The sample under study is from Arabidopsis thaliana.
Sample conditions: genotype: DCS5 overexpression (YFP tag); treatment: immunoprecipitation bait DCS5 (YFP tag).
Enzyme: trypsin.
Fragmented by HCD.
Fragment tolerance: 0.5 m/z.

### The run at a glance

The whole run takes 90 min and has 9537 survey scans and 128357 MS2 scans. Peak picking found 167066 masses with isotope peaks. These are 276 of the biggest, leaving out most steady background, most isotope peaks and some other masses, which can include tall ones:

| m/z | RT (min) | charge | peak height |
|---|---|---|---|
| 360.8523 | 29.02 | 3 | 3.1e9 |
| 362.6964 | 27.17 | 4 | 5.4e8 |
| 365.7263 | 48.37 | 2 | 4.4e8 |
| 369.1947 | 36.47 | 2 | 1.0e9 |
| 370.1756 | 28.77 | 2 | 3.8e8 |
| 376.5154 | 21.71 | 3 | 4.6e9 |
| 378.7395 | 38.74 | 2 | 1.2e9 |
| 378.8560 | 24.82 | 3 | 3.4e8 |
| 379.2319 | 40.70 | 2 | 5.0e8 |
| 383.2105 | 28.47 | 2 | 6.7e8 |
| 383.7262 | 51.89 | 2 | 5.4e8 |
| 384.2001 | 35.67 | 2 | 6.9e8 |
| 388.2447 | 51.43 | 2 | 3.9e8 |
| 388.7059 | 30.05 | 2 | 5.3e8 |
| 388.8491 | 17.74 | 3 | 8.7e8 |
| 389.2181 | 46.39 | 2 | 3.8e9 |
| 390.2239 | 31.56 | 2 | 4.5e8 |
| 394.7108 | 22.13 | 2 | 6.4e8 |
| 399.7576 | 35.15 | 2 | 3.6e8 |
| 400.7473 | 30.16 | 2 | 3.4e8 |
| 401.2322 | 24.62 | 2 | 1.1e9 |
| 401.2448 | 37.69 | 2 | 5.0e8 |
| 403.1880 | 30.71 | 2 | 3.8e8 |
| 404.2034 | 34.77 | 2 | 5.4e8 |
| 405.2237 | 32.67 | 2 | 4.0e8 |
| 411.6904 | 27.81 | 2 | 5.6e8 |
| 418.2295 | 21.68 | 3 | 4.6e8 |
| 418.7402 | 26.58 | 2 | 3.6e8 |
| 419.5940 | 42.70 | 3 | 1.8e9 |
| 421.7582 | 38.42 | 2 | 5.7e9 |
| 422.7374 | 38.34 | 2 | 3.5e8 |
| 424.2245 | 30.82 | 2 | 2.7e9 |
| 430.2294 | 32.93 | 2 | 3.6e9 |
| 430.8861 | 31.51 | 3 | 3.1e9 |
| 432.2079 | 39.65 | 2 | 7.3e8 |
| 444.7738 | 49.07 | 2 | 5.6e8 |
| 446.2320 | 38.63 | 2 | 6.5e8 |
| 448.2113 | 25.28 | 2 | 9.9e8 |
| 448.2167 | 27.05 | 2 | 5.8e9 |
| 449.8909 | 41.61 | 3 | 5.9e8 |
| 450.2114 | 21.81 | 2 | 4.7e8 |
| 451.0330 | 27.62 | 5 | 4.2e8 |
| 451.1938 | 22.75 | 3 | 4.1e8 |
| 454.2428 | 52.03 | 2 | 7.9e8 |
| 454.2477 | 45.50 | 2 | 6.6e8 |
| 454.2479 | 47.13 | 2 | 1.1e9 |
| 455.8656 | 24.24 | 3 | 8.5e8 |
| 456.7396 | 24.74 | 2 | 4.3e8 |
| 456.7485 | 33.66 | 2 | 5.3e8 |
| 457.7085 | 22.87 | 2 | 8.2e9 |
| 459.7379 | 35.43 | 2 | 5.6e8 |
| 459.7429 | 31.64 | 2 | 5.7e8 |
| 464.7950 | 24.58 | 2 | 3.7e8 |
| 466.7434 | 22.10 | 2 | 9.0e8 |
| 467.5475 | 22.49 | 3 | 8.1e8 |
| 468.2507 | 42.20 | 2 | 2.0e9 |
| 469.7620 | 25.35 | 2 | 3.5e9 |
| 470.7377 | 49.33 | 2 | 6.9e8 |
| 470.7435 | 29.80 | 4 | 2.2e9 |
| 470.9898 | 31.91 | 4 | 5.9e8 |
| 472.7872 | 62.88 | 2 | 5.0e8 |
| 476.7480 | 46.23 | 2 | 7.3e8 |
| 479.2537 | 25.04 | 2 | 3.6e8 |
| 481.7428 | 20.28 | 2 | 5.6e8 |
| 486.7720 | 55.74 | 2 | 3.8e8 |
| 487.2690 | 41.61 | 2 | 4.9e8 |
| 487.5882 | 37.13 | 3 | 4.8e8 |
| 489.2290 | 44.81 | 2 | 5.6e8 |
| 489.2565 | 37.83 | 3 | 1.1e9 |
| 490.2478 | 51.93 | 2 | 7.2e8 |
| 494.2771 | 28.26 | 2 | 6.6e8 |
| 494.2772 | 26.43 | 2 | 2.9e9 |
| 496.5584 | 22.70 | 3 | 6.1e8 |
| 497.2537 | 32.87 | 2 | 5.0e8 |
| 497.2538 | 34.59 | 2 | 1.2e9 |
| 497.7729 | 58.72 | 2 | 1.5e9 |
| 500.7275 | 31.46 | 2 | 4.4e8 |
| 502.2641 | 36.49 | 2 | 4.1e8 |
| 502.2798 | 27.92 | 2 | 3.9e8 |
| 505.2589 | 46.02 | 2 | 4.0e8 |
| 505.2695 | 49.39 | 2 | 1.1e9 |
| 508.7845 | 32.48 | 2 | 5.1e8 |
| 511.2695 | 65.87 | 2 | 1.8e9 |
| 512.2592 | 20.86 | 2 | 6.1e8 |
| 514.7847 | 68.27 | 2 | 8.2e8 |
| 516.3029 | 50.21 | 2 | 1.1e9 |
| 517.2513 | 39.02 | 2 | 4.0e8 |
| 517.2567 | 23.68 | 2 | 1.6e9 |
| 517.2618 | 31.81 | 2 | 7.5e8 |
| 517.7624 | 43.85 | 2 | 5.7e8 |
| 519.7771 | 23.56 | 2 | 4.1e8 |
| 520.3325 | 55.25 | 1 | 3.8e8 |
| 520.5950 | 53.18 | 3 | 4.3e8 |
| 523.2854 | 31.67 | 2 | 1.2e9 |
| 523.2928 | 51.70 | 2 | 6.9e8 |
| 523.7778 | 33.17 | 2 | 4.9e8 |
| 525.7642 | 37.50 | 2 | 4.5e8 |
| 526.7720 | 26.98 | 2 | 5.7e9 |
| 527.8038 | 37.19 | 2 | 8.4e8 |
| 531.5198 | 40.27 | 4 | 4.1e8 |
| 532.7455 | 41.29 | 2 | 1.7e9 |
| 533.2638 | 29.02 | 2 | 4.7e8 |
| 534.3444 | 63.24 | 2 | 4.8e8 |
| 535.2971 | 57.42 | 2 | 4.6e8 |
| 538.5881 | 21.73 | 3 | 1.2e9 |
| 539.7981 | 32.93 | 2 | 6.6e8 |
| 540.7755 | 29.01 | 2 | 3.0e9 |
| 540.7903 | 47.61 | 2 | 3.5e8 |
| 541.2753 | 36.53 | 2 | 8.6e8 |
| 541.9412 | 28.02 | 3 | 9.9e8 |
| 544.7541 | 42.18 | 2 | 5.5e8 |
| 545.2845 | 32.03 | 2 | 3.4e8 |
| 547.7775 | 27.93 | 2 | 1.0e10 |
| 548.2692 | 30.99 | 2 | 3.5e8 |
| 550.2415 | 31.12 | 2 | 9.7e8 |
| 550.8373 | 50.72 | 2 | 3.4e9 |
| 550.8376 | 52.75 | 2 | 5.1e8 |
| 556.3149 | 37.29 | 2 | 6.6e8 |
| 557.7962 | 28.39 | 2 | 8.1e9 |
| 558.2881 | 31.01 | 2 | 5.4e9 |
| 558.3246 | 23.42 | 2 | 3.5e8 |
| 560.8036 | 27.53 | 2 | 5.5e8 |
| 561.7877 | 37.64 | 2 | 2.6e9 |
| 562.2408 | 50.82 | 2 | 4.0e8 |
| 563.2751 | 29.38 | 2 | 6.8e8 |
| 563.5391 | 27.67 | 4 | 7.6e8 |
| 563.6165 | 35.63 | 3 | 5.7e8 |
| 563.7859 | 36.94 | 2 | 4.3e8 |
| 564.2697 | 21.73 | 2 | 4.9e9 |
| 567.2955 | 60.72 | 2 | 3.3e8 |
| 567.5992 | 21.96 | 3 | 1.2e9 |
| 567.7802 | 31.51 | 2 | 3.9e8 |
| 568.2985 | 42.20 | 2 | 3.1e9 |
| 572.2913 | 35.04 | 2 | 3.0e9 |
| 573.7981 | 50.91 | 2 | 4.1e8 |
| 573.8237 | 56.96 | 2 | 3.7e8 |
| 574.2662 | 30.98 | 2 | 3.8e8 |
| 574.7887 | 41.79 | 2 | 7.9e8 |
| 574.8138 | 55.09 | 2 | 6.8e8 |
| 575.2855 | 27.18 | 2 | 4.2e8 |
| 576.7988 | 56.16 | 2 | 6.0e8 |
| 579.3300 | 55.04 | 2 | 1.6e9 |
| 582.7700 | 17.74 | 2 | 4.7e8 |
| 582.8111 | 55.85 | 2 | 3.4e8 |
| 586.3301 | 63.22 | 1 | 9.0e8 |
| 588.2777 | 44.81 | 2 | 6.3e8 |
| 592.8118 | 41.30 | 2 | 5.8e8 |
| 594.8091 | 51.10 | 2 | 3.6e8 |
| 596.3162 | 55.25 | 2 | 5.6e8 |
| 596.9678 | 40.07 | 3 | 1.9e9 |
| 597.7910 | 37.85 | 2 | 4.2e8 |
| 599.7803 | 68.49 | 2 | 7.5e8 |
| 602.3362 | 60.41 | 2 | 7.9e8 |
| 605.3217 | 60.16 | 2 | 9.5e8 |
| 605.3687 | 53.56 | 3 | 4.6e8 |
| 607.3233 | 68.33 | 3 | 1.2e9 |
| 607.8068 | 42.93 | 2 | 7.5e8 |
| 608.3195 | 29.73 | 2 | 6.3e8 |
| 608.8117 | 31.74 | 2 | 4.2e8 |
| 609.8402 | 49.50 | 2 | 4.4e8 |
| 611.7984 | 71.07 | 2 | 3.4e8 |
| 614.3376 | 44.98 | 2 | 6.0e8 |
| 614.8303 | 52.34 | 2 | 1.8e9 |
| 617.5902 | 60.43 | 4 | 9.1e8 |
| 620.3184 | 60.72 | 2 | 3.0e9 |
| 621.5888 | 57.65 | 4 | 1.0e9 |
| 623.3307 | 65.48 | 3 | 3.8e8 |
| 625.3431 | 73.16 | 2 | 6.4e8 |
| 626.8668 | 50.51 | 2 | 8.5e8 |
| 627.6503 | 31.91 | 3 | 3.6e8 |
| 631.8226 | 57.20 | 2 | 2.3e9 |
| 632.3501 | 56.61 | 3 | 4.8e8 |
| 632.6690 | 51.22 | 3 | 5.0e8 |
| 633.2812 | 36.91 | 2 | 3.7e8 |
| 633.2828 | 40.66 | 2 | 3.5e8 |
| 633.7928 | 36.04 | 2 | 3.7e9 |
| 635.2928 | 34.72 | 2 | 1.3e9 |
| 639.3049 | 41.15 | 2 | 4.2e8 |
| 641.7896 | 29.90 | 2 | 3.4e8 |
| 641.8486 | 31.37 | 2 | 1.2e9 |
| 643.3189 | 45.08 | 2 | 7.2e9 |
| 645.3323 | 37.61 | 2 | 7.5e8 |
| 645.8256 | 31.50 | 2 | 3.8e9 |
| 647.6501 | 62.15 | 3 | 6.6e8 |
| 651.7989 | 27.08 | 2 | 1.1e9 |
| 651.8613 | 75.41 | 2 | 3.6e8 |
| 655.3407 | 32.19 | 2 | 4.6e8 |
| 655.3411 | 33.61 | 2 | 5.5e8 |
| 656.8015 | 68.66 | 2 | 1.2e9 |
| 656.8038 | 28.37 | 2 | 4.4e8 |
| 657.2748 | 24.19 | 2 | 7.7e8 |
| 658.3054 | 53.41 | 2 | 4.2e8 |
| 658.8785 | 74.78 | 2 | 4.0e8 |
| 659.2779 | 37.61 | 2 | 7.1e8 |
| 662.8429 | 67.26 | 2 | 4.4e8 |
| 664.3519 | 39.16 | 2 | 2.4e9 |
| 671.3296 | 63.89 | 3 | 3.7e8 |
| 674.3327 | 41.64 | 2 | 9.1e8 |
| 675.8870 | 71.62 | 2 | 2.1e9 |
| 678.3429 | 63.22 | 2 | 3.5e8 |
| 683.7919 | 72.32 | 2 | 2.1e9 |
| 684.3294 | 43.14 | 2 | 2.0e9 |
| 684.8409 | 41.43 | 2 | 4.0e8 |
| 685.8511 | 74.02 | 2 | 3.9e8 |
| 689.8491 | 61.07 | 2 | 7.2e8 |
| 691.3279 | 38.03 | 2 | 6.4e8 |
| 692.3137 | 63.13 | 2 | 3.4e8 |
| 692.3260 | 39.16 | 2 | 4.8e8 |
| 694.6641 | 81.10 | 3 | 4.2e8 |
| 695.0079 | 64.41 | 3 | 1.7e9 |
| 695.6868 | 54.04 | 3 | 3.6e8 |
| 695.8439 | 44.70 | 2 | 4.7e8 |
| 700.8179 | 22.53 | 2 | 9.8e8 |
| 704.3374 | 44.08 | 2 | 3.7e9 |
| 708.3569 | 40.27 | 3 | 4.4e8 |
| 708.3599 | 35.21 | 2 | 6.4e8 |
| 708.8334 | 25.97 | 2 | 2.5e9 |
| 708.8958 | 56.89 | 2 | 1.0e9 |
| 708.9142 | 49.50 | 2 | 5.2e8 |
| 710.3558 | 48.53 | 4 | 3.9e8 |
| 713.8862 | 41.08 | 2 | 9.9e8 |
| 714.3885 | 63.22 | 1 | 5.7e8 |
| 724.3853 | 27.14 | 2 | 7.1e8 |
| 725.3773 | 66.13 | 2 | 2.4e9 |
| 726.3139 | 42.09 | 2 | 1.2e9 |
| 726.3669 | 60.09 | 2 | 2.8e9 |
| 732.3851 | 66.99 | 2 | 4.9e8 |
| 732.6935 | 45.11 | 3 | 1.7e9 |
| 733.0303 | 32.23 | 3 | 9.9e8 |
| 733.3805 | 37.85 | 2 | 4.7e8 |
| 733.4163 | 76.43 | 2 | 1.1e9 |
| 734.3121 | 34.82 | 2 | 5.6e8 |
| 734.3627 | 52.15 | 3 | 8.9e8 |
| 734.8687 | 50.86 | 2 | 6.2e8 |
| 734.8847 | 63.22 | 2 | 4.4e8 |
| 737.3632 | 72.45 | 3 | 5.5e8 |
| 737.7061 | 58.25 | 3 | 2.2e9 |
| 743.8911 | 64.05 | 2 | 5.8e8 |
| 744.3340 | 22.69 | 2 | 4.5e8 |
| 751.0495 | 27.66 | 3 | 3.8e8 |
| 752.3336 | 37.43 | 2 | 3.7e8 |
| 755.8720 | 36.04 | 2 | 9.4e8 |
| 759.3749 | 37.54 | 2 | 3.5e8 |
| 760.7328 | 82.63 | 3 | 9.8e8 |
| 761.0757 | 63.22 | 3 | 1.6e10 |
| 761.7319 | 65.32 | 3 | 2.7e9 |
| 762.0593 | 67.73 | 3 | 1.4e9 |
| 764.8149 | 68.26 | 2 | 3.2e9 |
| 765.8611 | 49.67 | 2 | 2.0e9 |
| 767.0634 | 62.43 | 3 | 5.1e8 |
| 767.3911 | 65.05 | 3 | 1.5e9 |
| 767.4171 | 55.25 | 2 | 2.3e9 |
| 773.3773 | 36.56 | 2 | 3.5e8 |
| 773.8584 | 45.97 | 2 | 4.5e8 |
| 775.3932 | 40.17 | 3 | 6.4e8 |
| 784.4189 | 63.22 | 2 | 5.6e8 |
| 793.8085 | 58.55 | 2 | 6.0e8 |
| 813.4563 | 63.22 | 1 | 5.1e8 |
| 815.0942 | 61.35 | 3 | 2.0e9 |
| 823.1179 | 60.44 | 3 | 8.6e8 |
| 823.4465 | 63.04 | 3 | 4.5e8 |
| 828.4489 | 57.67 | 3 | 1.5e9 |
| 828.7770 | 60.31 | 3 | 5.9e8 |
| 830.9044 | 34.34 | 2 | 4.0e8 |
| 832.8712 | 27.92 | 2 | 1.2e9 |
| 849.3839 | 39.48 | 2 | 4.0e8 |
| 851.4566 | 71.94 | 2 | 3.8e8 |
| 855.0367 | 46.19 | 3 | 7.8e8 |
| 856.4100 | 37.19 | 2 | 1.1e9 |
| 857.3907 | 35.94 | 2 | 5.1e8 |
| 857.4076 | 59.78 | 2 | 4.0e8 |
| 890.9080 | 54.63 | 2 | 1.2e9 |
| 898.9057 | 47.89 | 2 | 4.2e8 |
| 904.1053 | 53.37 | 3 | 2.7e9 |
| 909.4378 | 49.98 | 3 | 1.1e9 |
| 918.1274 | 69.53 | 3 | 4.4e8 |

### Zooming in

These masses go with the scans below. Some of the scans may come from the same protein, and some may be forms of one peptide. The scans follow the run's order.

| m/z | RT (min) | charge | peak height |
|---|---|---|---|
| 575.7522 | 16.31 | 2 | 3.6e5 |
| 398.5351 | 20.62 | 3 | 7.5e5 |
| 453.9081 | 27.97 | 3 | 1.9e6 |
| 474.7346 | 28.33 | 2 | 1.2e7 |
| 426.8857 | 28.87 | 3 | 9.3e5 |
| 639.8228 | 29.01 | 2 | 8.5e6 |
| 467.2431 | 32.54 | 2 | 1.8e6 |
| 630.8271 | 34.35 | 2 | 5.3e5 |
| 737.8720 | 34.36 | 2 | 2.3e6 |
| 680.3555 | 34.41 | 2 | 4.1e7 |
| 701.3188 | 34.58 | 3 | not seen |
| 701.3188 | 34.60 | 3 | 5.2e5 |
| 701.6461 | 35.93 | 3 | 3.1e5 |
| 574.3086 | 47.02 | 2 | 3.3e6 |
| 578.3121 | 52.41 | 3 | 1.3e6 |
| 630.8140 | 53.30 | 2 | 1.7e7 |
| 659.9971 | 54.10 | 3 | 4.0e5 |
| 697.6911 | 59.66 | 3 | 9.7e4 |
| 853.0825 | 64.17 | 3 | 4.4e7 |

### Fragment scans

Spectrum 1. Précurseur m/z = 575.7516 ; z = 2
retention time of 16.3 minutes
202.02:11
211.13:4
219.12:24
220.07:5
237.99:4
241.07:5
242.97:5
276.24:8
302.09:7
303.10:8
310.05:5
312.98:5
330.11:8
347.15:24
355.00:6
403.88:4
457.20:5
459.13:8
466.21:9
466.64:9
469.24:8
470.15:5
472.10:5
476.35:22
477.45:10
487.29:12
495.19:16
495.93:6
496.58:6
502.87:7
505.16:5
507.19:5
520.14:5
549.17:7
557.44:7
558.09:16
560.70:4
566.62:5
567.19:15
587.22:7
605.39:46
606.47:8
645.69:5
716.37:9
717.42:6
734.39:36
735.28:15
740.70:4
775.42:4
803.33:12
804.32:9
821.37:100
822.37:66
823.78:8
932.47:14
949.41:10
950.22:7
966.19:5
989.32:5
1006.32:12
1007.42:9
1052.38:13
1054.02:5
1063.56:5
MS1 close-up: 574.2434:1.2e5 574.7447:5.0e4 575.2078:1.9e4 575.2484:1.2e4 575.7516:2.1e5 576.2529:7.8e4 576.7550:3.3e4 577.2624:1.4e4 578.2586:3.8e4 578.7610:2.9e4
Assignment: unknown

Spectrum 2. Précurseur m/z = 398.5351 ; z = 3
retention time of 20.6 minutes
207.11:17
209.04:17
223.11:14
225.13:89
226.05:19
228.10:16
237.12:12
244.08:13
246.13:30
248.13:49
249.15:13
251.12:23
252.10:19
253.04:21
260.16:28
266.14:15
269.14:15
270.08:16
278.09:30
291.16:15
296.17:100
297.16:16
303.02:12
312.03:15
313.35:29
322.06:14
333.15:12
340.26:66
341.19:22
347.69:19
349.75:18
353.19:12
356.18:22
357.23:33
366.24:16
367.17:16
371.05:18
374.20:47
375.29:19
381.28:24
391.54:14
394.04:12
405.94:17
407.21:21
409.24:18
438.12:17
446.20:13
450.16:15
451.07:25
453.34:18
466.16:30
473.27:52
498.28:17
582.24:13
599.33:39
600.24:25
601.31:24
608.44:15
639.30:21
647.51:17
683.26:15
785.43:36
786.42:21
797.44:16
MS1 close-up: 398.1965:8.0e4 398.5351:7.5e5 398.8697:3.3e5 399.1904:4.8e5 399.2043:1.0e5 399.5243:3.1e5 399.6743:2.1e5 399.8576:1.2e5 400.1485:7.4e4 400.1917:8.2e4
Assignment: HSAIGESDHLK (confidence 99%)
Identified fragments: 260.16 is y2, 599.33 is y5, 785.43 is y7, 225.13 is b2, 296.17 is b3, 409.24 is b4, 466.16 is b5, 797.44 is b8, 207.11 is b2-H2O, 381.28 is a4, 786.42 is y7 13C

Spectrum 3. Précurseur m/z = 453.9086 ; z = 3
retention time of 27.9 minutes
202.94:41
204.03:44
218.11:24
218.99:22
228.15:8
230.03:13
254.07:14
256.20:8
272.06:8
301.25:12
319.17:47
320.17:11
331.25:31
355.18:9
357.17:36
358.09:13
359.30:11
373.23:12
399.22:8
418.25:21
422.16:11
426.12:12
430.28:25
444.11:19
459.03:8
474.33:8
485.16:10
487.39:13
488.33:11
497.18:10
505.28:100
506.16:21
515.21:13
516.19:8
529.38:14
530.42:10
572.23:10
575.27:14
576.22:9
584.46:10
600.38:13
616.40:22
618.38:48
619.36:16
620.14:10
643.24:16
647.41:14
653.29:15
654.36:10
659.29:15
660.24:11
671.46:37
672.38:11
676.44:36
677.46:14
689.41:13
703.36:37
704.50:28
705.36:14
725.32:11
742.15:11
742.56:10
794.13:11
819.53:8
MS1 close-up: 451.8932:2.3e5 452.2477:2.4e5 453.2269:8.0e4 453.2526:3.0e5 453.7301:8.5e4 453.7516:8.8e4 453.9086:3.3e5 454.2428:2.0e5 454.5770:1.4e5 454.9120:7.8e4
Assignment: VKPSGDSALSVDGK (confidence 99%)
Identified fragments: 204.03 is y2, 319.17 is y3, 418.25 is y4, 505.28 is y5, 618.38 is y6, 689.41 is y7, 228.15 is b2, 671.46 is b7, 600.38 is y6-H2O, 506.16 is y5 13C, 619.36 is y6 13C, 672.38 is b7 13C

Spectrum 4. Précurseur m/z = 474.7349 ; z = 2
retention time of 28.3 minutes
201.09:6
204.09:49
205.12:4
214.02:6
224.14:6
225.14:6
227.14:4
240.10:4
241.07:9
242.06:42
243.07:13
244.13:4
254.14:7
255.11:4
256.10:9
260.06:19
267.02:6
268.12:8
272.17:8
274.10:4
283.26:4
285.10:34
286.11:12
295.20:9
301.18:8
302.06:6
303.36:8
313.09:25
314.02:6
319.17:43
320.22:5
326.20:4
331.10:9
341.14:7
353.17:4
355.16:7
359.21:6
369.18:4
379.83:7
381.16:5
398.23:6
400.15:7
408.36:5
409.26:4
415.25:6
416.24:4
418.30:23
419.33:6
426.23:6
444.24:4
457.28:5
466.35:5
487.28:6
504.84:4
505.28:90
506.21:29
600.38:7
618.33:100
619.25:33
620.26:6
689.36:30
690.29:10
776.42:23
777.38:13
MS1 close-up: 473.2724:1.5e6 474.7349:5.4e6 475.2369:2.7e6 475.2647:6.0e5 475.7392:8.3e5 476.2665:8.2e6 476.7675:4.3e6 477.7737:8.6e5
Relative to scan 3, this peptide measures about 411.25 Da lighter. The peaks in common include that scan's y2, y3, y4, y5, y6 and y7. Moved by the same mass: scan 3's b7 to 260.06 (b3 here).
Assignment: GDSALSVDGK (confidence 99%)
Identified fragments: 204.09 is y2, 319.17 is y3, 418.30 is y4, 505.28 is y5, 618.33 is y6, 689.36 is y7, 776.42 is y8, 260.06 is b3, 331.10 is b4, 444.24 is b5, 301.18 is y3-H2O, 487.28 is y5-H2O, 600.38 is y6-H2O, 242.06 is b3-H2O, 313.09 is b4-H2O, 426.23 is b5-H2O, 419.33 is y4 13C, 506.21 is y5 13C, 619.25 is y6 13C, 690.29 is y7 13C, 777.38 is y8 13C

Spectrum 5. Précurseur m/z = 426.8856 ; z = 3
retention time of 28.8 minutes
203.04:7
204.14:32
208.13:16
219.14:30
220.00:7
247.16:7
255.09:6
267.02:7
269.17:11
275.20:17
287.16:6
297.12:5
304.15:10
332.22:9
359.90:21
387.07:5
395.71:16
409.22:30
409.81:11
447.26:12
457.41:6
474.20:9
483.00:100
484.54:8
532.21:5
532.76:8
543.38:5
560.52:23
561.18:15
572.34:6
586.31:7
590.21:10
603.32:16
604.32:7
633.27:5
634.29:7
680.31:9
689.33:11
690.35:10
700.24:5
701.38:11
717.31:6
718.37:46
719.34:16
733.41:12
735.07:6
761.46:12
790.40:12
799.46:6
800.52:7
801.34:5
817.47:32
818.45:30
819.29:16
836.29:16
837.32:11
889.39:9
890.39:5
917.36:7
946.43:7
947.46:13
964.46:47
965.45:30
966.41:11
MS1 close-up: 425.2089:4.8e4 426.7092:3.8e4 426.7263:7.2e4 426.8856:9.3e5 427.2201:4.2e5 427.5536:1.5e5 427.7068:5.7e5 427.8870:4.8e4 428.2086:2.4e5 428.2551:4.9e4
Assignment: GTGVFVDRDGAGK (confidence 99%)
Identified fragments: 204.14 is y2, 275.20 is y3, 332.22 is y4, 447.26 is y5, 603.32 is y6, 718.37 is y7, 359.90 is y7 2+, 817.47 is y8, 409.22 is y8 2+, 964.46 is y9, 483.00 is y9 2+, 532.76 is y10 2+, 947.46 is b9, 586.31 is y6-NH3, 799.46 is y8-H2O, 946.43 is y9-H2O, 297.12 is b4-H2O, 543.38 is b6-H2O, 287.16 is a4, 561.18 is b6 or y11 2+, 604.32 is y6 13C, 719.34 is y7 13C, 965.45 is y9 13C

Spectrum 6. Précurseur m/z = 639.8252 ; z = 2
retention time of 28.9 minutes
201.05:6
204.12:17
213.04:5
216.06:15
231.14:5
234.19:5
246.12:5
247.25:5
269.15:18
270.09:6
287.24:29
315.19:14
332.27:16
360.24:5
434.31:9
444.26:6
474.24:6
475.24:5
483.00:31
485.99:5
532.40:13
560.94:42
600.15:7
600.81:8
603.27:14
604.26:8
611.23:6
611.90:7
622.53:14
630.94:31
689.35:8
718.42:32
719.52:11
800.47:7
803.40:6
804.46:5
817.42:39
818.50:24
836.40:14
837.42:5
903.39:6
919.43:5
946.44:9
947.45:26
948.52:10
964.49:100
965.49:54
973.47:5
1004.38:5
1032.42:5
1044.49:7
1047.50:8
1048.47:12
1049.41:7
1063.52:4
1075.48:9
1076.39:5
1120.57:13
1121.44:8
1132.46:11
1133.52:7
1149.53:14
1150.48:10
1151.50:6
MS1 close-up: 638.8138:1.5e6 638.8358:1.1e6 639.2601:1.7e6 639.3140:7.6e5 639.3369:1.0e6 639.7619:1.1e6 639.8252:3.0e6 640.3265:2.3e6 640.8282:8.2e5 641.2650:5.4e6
Same neutral mass as scan 5, in a different charge state and at about the same time. The peaks in common include scan 5's y2, y4, y6, y7, y8, y9, y9 2+ and y10 2+.
Assignment: GTGVFVDRDGAGK (confidence 99%)
Identified fragments: 204.12 is y2, 332.27 is y4, 603.27 is y6, 718.42 is y7, 817.42 is y8, 964.49 is y9, 483.00 is y9 2+, 1063.52 is y10, 532.40 is y10 2+, 1120.57 is y11, 560.94 is y11 2+, 611.23 is y12 2+, 216.06 is b3, 315.19 is b4, 947.45 is b9, 1004.38 is b10, 1075.48 is b11, 1132.46 is b12, 800.47 is y8-NH3, 946.44 is y9-H2O, 444.26 is b5-H2O, 287.24 is a4, 434.31 is a5, 919.43 is a9, 1047.50 is a11, 630.94 is precursor-H2O 2+, 719.52 is y7 13C, 818.50 is y8 13C, 948.52 is b9 13C, 965.49 is y9 13C, 1076.39 is b11 13C, 1121.44 is y11 13C, 1133.52 is b12 13C

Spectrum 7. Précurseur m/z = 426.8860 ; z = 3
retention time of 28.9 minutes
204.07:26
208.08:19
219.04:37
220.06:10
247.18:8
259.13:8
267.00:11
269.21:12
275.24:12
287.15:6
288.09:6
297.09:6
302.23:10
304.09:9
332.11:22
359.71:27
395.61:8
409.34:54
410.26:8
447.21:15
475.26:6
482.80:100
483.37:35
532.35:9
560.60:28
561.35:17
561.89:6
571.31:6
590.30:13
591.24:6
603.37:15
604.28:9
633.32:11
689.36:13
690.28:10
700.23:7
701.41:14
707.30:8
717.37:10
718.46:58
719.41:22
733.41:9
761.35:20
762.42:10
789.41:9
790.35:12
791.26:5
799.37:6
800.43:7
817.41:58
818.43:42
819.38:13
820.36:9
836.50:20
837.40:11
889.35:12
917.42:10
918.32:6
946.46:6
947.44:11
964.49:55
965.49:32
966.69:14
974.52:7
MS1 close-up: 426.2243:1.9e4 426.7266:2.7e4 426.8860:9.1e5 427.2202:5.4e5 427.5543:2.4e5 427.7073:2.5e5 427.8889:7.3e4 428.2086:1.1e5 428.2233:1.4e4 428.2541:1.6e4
The same neutral mass as scan 6, in a different charge state and at about the same time. The peaks in common include scan 6's y2, y4, y6, y7, y8, y9, y9 2+ and y10 2+.
Assignment: GTGVFVDRDGAGK (confidence 99%)
Identified fragments: 204.07 is y2, 275.24 is y3, 332.11 is y4, 447.21 is y5, 603.37 is y6, 302.23 is y6 2+, 718.46 is y7, 359.71 is y7 2+, 817.41 is y8, 409.34 is y8 2+, 964.49 is y9, 482.80 is y9 2+, 532.35 is y10 2+, 947.44 is b9, 799.37 is y8-H2O, 800.43 is y8-NH3, 946.46 is y9-H2O, 297.09 is b4-H2O, 287.15 is a4, 719.41 is y7 13C, 965.49 is y9 13C

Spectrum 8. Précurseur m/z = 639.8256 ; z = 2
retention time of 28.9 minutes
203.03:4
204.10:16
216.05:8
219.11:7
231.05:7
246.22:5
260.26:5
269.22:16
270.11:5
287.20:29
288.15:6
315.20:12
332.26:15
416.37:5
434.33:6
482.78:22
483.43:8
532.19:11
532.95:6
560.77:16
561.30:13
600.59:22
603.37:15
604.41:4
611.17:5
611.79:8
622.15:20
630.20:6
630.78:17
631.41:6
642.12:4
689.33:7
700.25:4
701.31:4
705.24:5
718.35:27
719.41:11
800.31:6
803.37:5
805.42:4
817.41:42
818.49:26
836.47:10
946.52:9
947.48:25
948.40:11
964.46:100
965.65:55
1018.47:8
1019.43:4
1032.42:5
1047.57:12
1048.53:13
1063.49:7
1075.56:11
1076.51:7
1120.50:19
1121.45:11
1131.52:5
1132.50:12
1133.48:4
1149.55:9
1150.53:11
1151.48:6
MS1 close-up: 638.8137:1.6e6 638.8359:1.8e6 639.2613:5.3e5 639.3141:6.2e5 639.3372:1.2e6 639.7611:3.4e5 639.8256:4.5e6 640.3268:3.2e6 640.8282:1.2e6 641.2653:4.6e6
The same neutral mass as scan 7, at another charge and at about the same time. Recurring here: scan 7's y2, y4, y6, y7, y8, y9, y9 2+ and y10 2+.
Assignment: GTGVFVDRDGAGK (confidence 99%)
Identified fragments: 204.10 is y2, 332.26 is y4, 603.37 is y6, 718.35 is y7, 817.41 is y8, 964.46 is y9, 482.78 is y9 2+, 1063.49 is y10, 532.19 is y10 2+, 1120.50 is y11, 560.77 is y11 2+, 216.05 is b3, 315.20 is b4, 561.30 is b6, 947.48 is b9, 1075.56 is b11, 1132.50 is b12, 700.25 is y7-H2O, 800.31 is y8-NH3, 946.52 is y9-H2O, 287.20 is a4, 434.33 is a5, 1047.57 is a11, 630.78 is precursor-H2O 2+, 604.41 is y6 13C, 719.41 is y7 13C, 818.49 is y8 13C, 948.40 is b9 13C, 965.65 is y9 13C, 1076.51 is b11 13C, 1121.45 is y11 13C, 1133.48 is b12 13C

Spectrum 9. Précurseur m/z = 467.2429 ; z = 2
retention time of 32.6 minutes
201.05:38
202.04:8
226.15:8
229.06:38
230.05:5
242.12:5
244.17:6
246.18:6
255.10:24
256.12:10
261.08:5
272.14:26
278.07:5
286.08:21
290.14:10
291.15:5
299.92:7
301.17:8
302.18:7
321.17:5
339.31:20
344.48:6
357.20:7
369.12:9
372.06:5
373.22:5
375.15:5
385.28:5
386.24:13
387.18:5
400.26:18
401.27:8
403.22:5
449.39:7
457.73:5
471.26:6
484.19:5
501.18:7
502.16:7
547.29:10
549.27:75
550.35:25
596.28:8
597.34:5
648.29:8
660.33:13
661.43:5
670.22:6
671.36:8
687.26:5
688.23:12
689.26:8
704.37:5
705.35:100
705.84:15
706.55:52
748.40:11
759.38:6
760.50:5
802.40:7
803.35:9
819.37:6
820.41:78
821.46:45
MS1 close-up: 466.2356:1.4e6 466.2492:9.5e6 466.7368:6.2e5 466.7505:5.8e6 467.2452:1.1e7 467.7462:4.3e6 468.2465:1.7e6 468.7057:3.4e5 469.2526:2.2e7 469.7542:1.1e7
Assignment: LDGVYNPR (confidence 99%)
Identified fragments: 272.14 is y2, 386.24 is y3, 549.27 is y4, 648.29 is y5, 705.35 is y6, 820.41 is y7, 229.06 is b2, 286.08 is b3, 385.28 is b4, 759.38 is b7, 255.10 is y2-NH3, 369.12 is y3-NH3, 688.23 is y6-NH3, 802.40 is y7-H2O, 803.35 is y7-NH3, 201.05 is a2, 357.20 is a4, 387.18 is y3 13C, 550.35 is y4 13C, 821.46 is y7 13C

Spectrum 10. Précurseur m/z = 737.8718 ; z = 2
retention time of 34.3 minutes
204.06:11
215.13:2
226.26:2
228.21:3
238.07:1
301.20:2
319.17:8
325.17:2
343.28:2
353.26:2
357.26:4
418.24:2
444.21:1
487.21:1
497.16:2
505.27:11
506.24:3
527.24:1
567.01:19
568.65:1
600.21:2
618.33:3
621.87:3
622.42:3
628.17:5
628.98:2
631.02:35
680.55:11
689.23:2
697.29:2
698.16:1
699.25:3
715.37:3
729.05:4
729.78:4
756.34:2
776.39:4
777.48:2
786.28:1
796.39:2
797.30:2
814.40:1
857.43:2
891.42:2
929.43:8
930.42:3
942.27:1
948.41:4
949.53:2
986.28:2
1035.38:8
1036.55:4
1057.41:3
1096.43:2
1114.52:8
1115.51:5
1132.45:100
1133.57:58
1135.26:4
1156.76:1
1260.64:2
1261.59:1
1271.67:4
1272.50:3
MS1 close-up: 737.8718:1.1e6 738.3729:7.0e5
Relative to scan 3, this peptide measures about 115.03 Da heavier. Recurring here: that scan's y2, y3, y5 and y6.
Assignment: DVKPSGDSALSVDGK (confidence 99%)
Identified fragments: 204.06 is y2, 319.17 is y3, 505.27 is y5, 618.33 is y6, 776.39 is y8, 891.42 is y9, 948.41 is y10, 1035.38 is y11, 1132.45 is y12, 631.02 is y13 2+, 680.55 is y14 2+, 215.13 is b2, 699.25 is b7, 1057.41 is b11, 1271.67 is b13, 301.20 is y3-H2O, 600.21 is y6-H2O, 1114.52 is y12-H2O, 325.17 is b3-H2O, 567.01 is y12 2+ or b6-NH3, 729.05 is precursor-H2O 2+, 506.24 is y5 13C, 777.48 is y8 13C, 949.53 is y10 13C, 1036.55 is y11 13C, 1133.57 is y12 13C, 1272.50 is b13 13C

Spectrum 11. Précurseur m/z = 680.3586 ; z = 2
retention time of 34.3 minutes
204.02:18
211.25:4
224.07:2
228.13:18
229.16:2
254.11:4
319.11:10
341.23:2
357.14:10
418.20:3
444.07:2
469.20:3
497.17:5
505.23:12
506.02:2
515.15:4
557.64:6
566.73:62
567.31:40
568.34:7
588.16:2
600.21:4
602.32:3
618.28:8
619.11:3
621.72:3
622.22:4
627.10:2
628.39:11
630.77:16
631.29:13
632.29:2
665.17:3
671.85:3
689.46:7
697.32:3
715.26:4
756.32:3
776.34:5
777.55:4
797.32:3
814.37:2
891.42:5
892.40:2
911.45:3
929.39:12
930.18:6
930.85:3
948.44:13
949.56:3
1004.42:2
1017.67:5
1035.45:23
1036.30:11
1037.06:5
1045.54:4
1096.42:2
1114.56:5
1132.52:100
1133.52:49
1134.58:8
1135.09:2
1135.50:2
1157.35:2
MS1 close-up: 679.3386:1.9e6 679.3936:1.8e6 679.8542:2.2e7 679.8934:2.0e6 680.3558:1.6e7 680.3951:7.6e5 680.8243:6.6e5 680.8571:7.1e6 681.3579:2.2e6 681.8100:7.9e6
The same neutral mass as scan 3, at another charge, but 6 min later. Shared peaks include that scan's b2, y2, y3, y4, y5, y6 and y7.
Assignment: VKPSGDSALSVDGK (confidence 99%)
Identified fragments: 204.02 is y2, 319.11 is y3, 418.20 is y4, 505.23 is y5, 618.28 is y6, 689.46 is y7, 776.34 is y8, 891.42 is y9, 948.44 is y10, 1035.45 is y11, 1132.52 is y12, 566.73 is y12 2+, 630.77 is y13 2+, 228.13 is b2, 469.20 is b5, 600.21 is y6-H2O, 1114.56 is y12-H2O, 211.25 is b2-NH3, 619.11 is y6 13C, 892.40 is y9 13C, 949.56 is y10 13C, 1036.30 is y11 13C, 1133.52 is y12 13C

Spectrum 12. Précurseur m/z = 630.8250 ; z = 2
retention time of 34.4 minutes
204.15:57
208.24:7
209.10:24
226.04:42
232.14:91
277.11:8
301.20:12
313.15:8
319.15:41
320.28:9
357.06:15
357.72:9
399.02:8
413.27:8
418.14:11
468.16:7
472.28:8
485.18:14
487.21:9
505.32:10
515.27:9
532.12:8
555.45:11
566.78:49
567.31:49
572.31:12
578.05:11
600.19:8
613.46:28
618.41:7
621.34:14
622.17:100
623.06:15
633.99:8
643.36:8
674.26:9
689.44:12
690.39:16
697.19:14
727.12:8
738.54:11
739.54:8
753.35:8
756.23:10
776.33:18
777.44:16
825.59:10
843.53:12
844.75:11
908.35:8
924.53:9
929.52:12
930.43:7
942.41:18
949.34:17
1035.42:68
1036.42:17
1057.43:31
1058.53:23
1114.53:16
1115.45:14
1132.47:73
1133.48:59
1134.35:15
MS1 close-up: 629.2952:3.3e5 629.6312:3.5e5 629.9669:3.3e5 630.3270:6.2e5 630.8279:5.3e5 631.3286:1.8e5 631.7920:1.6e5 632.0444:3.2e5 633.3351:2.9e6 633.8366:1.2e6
Against scan 11, this peptide measures about 99.07 Da lighter. Shared peaks include that scan's y4, y5, y6, y7, y8, y11, y12 and y12 2+.
Assignment: KPSGDSALSVDGK (confidence 99%)
Identified fragments: 204.15 is y2, 319.15 is y3, 418.14 is y4, 505.32 is y5, 618.41 is y6, 689.44 is y7, 776.33 is y8, 1035.42 is y11, 1132.47 is y12, 566.78 is y12 2+, 226.04 is b2, 313.15 is b3, 485.18 is b5, 572.31 is b6, 643.36 is b7, 756.23 is b8, 942.41 is b10, 1057.43 is b11, 1114.53 is b12, 487.21 is y5-H2O, 208.24 is b2-H2O, 209.10 is b2-NH3, 468.16 is b5-NH3, 622.17 is precursor-H2O 2+, 1036.42 is y11 13C, 1058.53 is b11 13C, 1133.48 is y12 13C

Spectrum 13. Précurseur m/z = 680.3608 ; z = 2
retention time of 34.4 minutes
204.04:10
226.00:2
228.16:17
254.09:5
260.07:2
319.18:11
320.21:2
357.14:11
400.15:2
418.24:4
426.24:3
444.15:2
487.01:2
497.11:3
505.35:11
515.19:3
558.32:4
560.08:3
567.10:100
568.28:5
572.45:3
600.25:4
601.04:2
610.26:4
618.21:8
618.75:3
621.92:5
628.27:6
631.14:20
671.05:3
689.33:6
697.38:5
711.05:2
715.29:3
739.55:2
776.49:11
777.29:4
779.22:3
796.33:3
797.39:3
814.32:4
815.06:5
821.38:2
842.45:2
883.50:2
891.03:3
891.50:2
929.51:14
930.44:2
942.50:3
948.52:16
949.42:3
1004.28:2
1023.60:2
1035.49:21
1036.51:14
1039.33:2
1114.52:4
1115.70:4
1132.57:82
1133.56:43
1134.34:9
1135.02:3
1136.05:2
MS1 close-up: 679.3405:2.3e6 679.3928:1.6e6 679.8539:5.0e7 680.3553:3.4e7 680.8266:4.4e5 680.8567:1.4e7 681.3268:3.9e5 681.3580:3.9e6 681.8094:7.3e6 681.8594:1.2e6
The same neutral mass as scan 3, at another charge, but 6 min later. Recurring here: scan 3's b2, y2, y3, y4, y5, y6 and y7.
Assignment: VKPSGDSALSVDGK (confidence 99%)
Identified fragments: 204.04 is y2, 319.18 is y3, 418.24 is y4, 505.35 is y5, 618.21 is y6, 689.33 is y7, 776.49 is y8, 891.50 is y9, 948.52 is y10, 1035.49 is y11, 1132.57 is y12, 567.10 is y12 2+, 631.14 is y13 2+, 228.16 is b2, 942.50 is b10, 400.15 is y4-H2O, 600.25 is y6-H2O, 1114.52 is y12-H2O, 1023.60 is b11-H2O, 777.29 is y8 13C, 949.42 is y10 13C, 1036.51 is y11 13C, 1133.56 is y12 13C

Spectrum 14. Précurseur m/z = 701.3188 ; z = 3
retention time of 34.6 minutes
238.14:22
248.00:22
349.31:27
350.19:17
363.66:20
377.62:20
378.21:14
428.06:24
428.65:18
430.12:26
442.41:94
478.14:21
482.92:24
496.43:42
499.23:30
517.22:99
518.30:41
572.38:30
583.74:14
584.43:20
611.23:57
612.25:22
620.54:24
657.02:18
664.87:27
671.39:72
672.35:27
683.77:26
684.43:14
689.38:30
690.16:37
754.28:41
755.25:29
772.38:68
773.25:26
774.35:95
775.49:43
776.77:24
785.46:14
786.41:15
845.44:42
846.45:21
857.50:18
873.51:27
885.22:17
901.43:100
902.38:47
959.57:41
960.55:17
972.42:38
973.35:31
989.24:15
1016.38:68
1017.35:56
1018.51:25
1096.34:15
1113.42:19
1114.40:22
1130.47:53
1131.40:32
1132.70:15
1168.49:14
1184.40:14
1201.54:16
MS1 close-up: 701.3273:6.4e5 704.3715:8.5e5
Assignment: RGSESPGTEANGNAYDFTTK (confidence 99%)
Identified fragments: 349.31 is y3, 496.43 is y4, 611.23 is y5, 774.35 is y6, 845.44 is y7, 959.57 is y8, 1016.38 is y9, 1130.47 is y10, 1201.54 is y11, 430.12 is b4, 517.22 is b5, 671.39 is b7, 772.38 is b8, 972.42 is b10, 572.38 is b12 2+, 664.87 is b14 2+, 499.23 is b5-H2O, 901.43 is b9 or y17 2+, 518.30 is b5 13C, 612.25 is y5 13C, 672.35 is b7 13C, 773.25 is b8 13C, 775.49 is y6 13C, 846.45 is y7 13C, 960.55 is y8 13C, 1131.40 is y10 13C

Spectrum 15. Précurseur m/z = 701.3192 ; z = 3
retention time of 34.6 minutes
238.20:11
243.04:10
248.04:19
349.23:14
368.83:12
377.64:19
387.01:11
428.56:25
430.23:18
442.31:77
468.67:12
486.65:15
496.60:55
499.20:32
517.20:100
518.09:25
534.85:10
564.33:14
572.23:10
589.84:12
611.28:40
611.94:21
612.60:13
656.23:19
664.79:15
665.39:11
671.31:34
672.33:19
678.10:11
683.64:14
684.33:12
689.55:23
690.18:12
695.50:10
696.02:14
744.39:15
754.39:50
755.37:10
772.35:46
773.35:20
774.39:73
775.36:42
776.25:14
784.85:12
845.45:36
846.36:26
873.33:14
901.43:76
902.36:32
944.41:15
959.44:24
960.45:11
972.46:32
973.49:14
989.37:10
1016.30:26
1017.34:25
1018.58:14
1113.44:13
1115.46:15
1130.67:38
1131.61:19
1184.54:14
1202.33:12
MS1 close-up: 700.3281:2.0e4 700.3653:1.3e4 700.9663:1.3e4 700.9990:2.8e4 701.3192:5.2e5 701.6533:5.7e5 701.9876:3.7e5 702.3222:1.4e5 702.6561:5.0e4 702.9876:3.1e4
The same precursor as scan 14 and at about the same time. The peaks in common include scan 14's b12 2+, b14 2+, y3, y5, y6, y7, y8 and y10.
Assignment: RGSESPGTEANGNAYDFTTK (confidence 99%)
Identified fragments: 248.04 is y2, 349.23 is y3, 611.28 is y5, 774.39 is y6, 845.45 is y7, 959.44 is y8, 1130.67 is y10, 430.23 is b4, 517.20 is b5, 671.31 is b7, 772.35 is b8, 972.46 is b10, 486.65 is b10 2+, 572.23 is b12 2+, 664.79 is b14 2+, 1184.54 is y11-NH3, 499.20 is b5-H2O, 754.39 is b8-H2O, 534.85 is b11-H2O 2+, 744.39 is a8, 901.43 is b9 or y17 2+, 695.50 is precursor-H2O 3+, 518.09 is b5 13C, 672.33 is b7 13C, 773.35 is b8 13C, 775.36 is y6 13C, 960.45 is y8 13C, 1131.61 is y10 13C

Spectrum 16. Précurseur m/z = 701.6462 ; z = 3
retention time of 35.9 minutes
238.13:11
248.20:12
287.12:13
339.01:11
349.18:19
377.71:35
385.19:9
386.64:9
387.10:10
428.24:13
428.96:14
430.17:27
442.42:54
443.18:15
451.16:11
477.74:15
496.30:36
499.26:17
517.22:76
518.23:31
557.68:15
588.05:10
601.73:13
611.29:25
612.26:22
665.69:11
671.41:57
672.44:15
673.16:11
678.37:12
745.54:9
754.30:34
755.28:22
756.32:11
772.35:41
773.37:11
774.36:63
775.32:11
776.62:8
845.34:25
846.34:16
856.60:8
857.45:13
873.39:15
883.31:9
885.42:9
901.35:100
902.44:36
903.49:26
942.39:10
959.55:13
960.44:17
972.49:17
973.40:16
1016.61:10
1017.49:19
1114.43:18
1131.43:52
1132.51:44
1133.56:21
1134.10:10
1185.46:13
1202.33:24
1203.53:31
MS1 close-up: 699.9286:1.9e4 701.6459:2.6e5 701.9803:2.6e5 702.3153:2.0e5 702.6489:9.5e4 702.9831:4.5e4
Assignment: RGSESPGTEANGN[Deamidated]AYDFTTK (confidence 50%) or RGSESPGTEAN[Deamidated]GNAYDFTTK (confidence 40%)
Identified fragments under the best match: 248.20 is y2, 349.18 is y3, 496.30 is y4, 611.29 is y5, 774.36 is y6, 845.34 is y7, 960.44 is y8, 1017.49 is y9, 1131.43 is y10, 601.73 is y11 2+, 745.54 is y14 2+, 430.17 is b4, 517.22 is b5, 671.41 is b7, 772.35 is b8, 386.64 is b8 2+, 901.35 is b9, 451.16 is b9 2+, 972.49 is b10, 942.39 is y8-H2O, 1114.43 is y10-NH3, 1185.46 is y11-NH3, 499.26 is b5-H2O, 754.30 is b8-H2O, 477.74 is b10-H2O 2+, 873.39 is a9, 518.23 is b5 13C, 672.44 is b7 13C, 773.37 is b8 13C, 775.32 is y6 13C, 846.34 is y7 13C, 902.44 is b9 13C, 1132.51 is y10 13C

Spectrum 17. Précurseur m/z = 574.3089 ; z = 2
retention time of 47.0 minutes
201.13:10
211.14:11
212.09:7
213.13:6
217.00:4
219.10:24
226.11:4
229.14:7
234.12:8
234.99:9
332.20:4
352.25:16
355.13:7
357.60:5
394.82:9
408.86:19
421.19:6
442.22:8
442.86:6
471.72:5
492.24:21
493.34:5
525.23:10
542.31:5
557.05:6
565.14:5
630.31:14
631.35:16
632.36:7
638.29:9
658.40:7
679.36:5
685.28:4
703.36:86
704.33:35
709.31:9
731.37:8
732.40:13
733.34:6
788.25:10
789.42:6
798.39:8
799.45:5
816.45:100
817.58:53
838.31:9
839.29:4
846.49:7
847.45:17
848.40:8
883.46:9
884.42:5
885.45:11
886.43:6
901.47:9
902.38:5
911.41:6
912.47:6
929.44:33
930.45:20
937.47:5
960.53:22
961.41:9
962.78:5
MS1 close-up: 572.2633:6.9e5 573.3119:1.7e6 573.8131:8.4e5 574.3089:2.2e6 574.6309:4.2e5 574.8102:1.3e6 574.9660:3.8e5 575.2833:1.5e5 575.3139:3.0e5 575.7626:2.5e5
Assignment: HPDAAPNLIVT (confidence 99%)
Identified fragments: 219.10 is y2, 234.99 is b2, 421.19 is b4, 492.24 is b5, 703.36 is b7, 352.25 is b7 2+, 816.45 is b8, 408.86 is b8 2+, 929.44 is b9, 201.13 is y2-H2O, 542.31 is y5-NH3, 638.29 is y6-H2O, 685.28 is b7-H2O, 911.41 is b9-H2O, 901.47 is a9, 493.34 is b5 13C, 704.33 is b7 13C, 817.58 is b8 13C, 930.45 is b9 13C

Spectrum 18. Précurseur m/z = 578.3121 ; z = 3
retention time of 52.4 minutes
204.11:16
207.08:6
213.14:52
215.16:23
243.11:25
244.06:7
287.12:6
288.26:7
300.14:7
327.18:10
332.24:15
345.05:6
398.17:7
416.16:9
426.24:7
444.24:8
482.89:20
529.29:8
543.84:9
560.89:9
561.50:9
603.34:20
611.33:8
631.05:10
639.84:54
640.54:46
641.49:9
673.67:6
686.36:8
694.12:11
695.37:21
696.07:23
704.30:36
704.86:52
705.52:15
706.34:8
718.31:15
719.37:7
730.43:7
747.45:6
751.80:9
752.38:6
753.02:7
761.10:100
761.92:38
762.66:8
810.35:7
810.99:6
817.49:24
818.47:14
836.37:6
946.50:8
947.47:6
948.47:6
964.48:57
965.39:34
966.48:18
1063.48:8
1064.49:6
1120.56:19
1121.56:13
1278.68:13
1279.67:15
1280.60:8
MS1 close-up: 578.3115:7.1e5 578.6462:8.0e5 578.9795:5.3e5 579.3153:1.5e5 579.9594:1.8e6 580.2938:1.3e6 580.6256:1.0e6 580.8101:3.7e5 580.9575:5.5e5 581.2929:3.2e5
Against scan 8, this peptide measures about 454.28 Da heavier. The peaks in common include scan 8's y6, y7, y8, y9, y9 2+, y10, y11 and y11 2+.
Assignment: LVIEGTGVFVDRDGAGK (confidence 99%)
Identified fragments: 204.11 is y2, 332.24 is y4, 603.34 is y6, 718.31 is y7, 817.49 is y8, 964.48 is y9, 482.89 is y9 2+, 1063.48 is y10, 1120.56 is y11, 560.89 is y11 2+, 611.33 is y12 2+, 1278.68 is y13, 639.84 is y13 2+, 704.30 is y14 2+, 761.10 is y15 2+, 810.35 is y16 2+, 213.14 is b2, 946.50 is y9-H2O, 631.05 is y13-H2O 2+, 695.37 is y14-H2O 2+, 719.37 is y7 13C, 818.47 is y8 13C, 965.39 is y9 13C, 1064.49 is y10 13C, 1121.56 is y11 13C

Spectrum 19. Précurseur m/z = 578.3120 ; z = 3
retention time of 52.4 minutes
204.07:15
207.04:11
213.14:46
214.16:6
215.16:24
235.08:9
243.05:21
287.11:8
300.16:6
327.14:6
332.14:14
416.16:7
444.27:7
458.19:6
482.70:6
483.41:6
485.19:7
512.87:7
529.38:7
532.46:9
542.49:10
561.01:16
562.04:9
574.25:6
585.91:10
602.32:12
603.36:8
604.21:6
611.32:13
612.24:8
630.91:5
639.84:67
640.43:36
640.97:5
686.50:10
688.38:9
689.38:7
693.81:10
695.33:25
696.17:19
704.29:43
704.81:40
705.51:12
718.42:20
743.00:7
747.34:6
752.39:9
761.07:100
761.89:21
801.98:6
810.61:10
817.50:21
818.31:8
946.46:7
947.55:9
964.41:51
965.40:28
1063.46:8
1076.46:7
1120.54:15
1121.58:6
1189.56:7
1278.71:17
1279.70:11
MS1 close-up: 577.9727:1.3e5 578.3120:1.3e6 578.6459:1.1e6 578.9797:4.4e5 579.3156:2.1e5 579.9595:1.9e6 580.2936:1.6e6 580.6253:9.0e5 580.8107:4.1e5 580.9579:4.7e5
The same precursor as scan 18 and at about the same time. Shared peaks include scan 18's y11, y11 2+, y12 2+, y13, y13 2+, y14 2+, y15 2+ and y16 2+.
Assignment: LVIEGTGVFVDRDGAGK (confidence 99%)
Identified fragments: 204.07 is y2, 332.14 is y4, 718.42 is y7, 817.50 is y8, 964.41 is y9, 482.70 is y9 2+, 1063.46 is y10, 532.46 is y10 2+, 1120.54 is y11, 561.01 is y11 2+, 611.32 is y12 2+, 1278.71 is y13, 639.84 is y13 2+, 704.29 is y14 2+, 761.07 is y15 2+, 810.61 is y16 2+, 213.14 is b2, 946.46 is y9-H2O, 602.32 is y12-H2O 2+, 630.91 is y13-H2O 2+, 695.33 is y14-H2O 2+, 818.31 is y8 13C, 965.40 is y9 13C, 1121.58 is y11 13C, 1279.70 is y13 13C

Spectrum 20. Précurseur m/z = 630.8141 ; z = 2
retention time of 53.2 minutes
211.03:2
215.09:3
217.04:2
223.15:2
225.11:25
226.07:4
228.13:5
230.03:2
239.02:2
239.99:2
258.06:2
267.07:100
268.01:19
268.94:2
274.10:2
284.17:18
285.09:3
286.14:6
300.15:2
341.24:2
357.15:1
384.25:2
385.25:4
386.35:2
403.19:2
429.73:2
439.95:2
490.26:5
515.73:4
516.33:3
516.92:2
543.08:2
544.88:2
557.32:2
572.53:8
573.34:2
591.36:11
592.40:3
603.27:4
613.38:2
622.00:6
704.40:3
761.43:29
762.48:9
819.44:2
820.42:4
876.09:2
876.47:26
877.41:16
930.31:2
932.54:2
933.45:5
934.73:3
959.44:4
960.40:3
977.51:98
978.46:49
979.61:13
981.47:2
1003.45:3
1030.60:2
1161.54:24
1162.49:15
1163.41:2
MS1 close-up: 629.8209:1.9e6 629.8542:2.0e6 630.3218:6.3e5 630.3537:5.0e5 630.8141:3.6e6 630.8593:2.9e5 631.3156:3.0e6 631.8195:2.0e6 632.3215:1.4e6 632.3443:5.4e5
Assignment: VIDGNFDDPRL (confidence 85%)
Identified fragments: 876.47 is y7, 933.45 is y8, 1161.54 is y10, 761.43 is b7, 1030.60 is y9-H2O, 515.73 is y9-H2O 2+, 572.53 is y10-H2O 2+, 622.00 is precursor-H2O 2+, 877.41 is y7 13C, 1162.49 is y10 13C

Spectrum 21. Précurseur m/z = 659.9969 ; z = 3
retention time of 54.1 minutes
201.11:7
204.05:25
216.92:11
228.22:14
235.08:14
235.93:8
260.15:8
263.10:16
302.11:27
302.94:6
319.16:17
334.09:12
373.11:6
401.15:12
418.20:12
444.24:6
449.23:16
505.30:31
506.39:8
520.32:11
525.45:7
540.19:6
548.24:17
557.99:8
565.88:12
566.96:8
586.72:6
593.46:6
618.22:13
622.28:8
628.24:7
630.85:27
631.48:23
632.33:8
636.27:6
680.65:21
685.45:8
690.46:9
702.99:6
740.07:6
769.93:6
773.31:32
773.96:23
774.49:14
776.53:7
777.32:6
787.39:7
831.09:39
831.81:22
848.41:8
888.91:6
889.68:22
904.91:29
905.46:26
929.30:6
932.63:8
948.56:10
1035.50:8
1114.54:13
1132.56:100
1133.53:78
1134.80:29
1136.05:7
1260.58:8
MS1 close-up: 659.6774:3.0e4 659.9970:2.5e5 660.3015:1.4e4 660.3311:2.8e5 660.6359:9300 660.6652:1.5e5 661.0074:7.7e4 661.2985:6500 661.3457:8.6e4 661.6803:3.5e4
Relative to scan 10, this peptide measures about 503.24 Da heavier. Recurring here: scan 10's y3, y5, y6, y8, y10, y11, y12 and y13 2+.
Assignment: GIFDADVKPSGDSALSVDGK (confidence 99%)
Identified fragments: 204.05 is y2, 319.16 is y3, 418.20 is y4, 505.30 is y5, 618.22 is y6, 776.53 is y8, 948.56 is y10, 1035.50 is y11, 1132.56 is y12, 1260.58 is y13, 630.85 is y13 2+, 773.31 is y16 2+, 831.09 is y17 2+, 904.91 is y18 2+, 302.11 is y3-NH3, 401.15 is y4-NH3, 1114.54 is y12-H2O, 557.99 is y12-H2O 2+, 636.27 is b13-H2O 2+, 680.65 is y14 2+ or b14 2+, 506.39 is y5 13C, 1133.53 is y12 13C

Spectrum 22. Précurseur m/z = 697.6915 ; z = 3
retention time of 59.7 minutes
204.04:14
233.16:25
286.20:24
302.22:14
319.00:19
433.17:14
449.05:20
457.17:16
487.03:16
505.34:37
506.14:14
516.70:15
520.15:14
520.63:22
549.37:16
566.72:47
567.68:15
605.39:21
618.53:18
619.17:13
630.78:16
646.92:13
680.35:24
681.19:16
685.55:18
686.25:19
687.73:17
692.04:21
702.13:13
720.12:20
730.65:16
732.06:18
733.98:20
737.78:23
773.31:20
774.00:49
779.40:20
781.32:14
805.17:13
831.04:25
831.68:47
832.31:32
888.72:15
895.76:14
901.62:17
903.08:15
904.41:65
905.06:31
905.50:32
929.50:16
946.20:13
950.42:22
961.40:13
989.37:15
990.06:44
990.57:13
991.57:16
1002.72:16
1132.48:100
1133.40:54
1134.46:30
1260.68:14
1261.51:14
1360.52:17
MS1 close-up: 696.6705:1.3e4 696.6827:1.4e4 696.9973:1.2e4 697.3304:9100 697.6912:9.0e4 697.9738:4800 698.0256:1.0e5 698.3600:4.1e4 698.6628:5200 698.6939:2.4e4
Against scan 21, the neutral mass is about 113.08 Da heavier. Shared peaks include scan 21's y5, y6, y12, y13, y13 2+, y16 2+, y17 2+ and y18 2+.
Assignment: LGIFDADVKPSGDSALSVDGK (confidence 99%)
Identified fragments: 204.04 is y2, 319.00 is y3, 505.34 is y5, 618.53 is y6, 1132.48 is y12, 566.72 is y12 2+, 1260.68 is y13, 630.78 is y13 2+, 680.35 is y14 2+, 773.31 is y16 2+, 831.04 is y17 2+, 904.41 is y18 2+, 961.40 is y19 2+, 989.37 is y20 2+, 702.13 is b14 2+, 302.22 is y3-NH3, 737.78 is y15 2+ or b15 2+, 692.04 is precursor-H2O 3+, 506.14 is y5 13C, 1133.40 is y12 13C, 1261.51 is y13 13C

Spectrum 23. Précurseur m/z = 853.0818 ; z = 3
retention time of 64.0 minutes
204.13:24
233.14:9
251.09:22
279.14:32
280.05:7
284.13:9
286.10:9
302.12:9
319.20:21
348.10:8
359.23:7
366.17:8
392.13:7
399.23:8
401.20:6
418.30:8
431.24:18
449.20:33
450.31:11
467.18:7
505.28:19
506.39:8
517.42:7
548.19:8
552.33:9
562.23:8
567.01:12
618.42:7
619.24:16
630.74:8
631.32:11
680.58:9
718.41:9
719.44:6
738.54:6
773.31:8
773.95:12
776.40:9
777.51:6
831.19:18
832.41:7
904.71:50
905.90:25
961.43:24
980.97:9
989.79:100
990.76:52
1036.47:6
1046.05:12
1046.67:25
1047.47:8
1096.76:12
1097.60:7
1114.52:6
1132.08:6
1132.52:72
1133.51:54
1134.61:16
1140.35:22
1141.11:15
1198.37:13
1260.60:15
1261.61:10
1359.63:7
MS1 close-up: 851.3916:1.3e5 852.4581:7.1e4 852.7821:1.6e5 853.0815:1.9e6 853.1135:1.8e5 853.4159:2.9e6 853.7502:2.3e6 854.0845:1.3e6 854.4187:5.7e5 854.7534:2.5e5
Against scan 22, this peptide measures about 466.17 Da heavier. Shared peaks include scan 22's y12, y12 2+, y13, y14 2+, y16 2+, y17 2+, y18 2+ and y20 2+.
Assignment: YDSTLGIFDADVKPSGDSALSVDGK (confidence 99%)
Identified fragments: 204.13 is y2, 319.20 is y3, 418.30 is y4, 505.28 is y5, 618.42 is y6, 776.40 is y8, 1132.52 is y12, 567.01 is y12 2+, 1260.60 is y13, 631.32 is y13 2+, 1359.63 is y14, 680.58 is y14 2+, 773.31 is y16 2+, 831.19 is y17 2+, 904.71 is y18 2+, 989.79 is y20 2+, 1046.05 is y21 2+, 1096.76 is y22 2+, 1140.35 is y23 2+, 279.14 is b2, 366.17 is b3, 467.18 is b4, 302.12 is y3-NH3, 401.20 is y4-NH3, 1114.52 is y12-H2O, 348.10 is b3-H2O, 562.23 is b5-H2O, 619.24 is b6-H2O, 251.09 is a2, 449.20 is b4-H2O or b8 2+, 961.43 is y19 2+ or b19-H2O 2+, 980.97 is y20-NH3 2+ or y20-H2O 2+, 506.39 is y5 13C, 1133.51 is y12 13C, 1261.61 is y13 13C

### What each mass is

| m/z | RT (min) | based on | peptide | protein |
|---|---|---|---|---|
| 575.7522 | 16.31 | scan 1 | no label | - |
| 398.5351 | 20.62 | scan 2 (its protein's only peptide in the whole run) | HSAIGESDHLK | SGR6 (rests on one peptide) |
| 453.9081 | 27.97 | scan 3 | VKPSGDSALSVDGK | GAPA2 |
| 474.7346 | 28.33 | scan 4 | GDSALSVDGK | GAPA2 |
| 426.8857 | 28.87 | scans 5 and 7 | GTGVFVDRDGAGK | GAPA2 |
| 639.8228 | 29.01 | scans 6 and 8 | GTGVFVDRDGAGK | GAPA2 |
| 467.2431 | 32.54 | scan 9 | LDGVYNPR | TOC75-3 |
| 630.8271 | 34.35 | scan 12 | KPSGDSALSVDGK | GAPA2 |
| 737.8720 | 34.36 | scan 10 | DVKPSGDSALSVDGK | GAPA2 |
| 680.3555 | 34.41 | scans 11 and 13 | VKPSGDSALSVDGK | GAPA2 |
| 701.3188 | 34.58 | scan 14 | RGSESPGTEANGNAYDFTTK | PP2AB2 |
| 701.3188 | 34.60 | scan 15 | RGSESPGTEANGNAYDFTTK | PP2AB2 |
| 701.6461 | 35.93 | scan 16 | RGSESPGTEANGN[Deamidated]AYDFTTK (site uncertain) | PP2AB2 |
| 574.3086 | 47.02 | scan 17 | HPDAAPNLIVT | PPOX1 |
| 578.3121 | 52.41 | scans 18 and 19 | LVIEGTGVFVDRDGAGK | GAPA2 |
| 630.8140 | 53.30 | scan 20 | VIDGNFDDPRL | TTM1 |
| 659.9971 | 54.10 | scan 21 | GIFDADVKPSGDSALSVDGK | GAPA2 |
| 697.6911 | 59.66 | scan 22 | LGIFDADVKPSGDSALSVDGK | GAPA2 |
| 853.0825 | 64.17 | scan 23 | YDSTLGIFDADVKPSGDSALSVDGK | GAPA2 |

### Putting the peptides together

- Scans 3, 4, 5, 6, 7, 8, 10, 11, 12, 13, 18, 19, 21, 22 and 23: 9 peptides of Glyceraldehyde-3-phosphate dehydrogenase GAPA2, chloroplastic (GAPA2, Q9LPW0). These scans cover residues 111-135 and 157-173 of its 399 residues.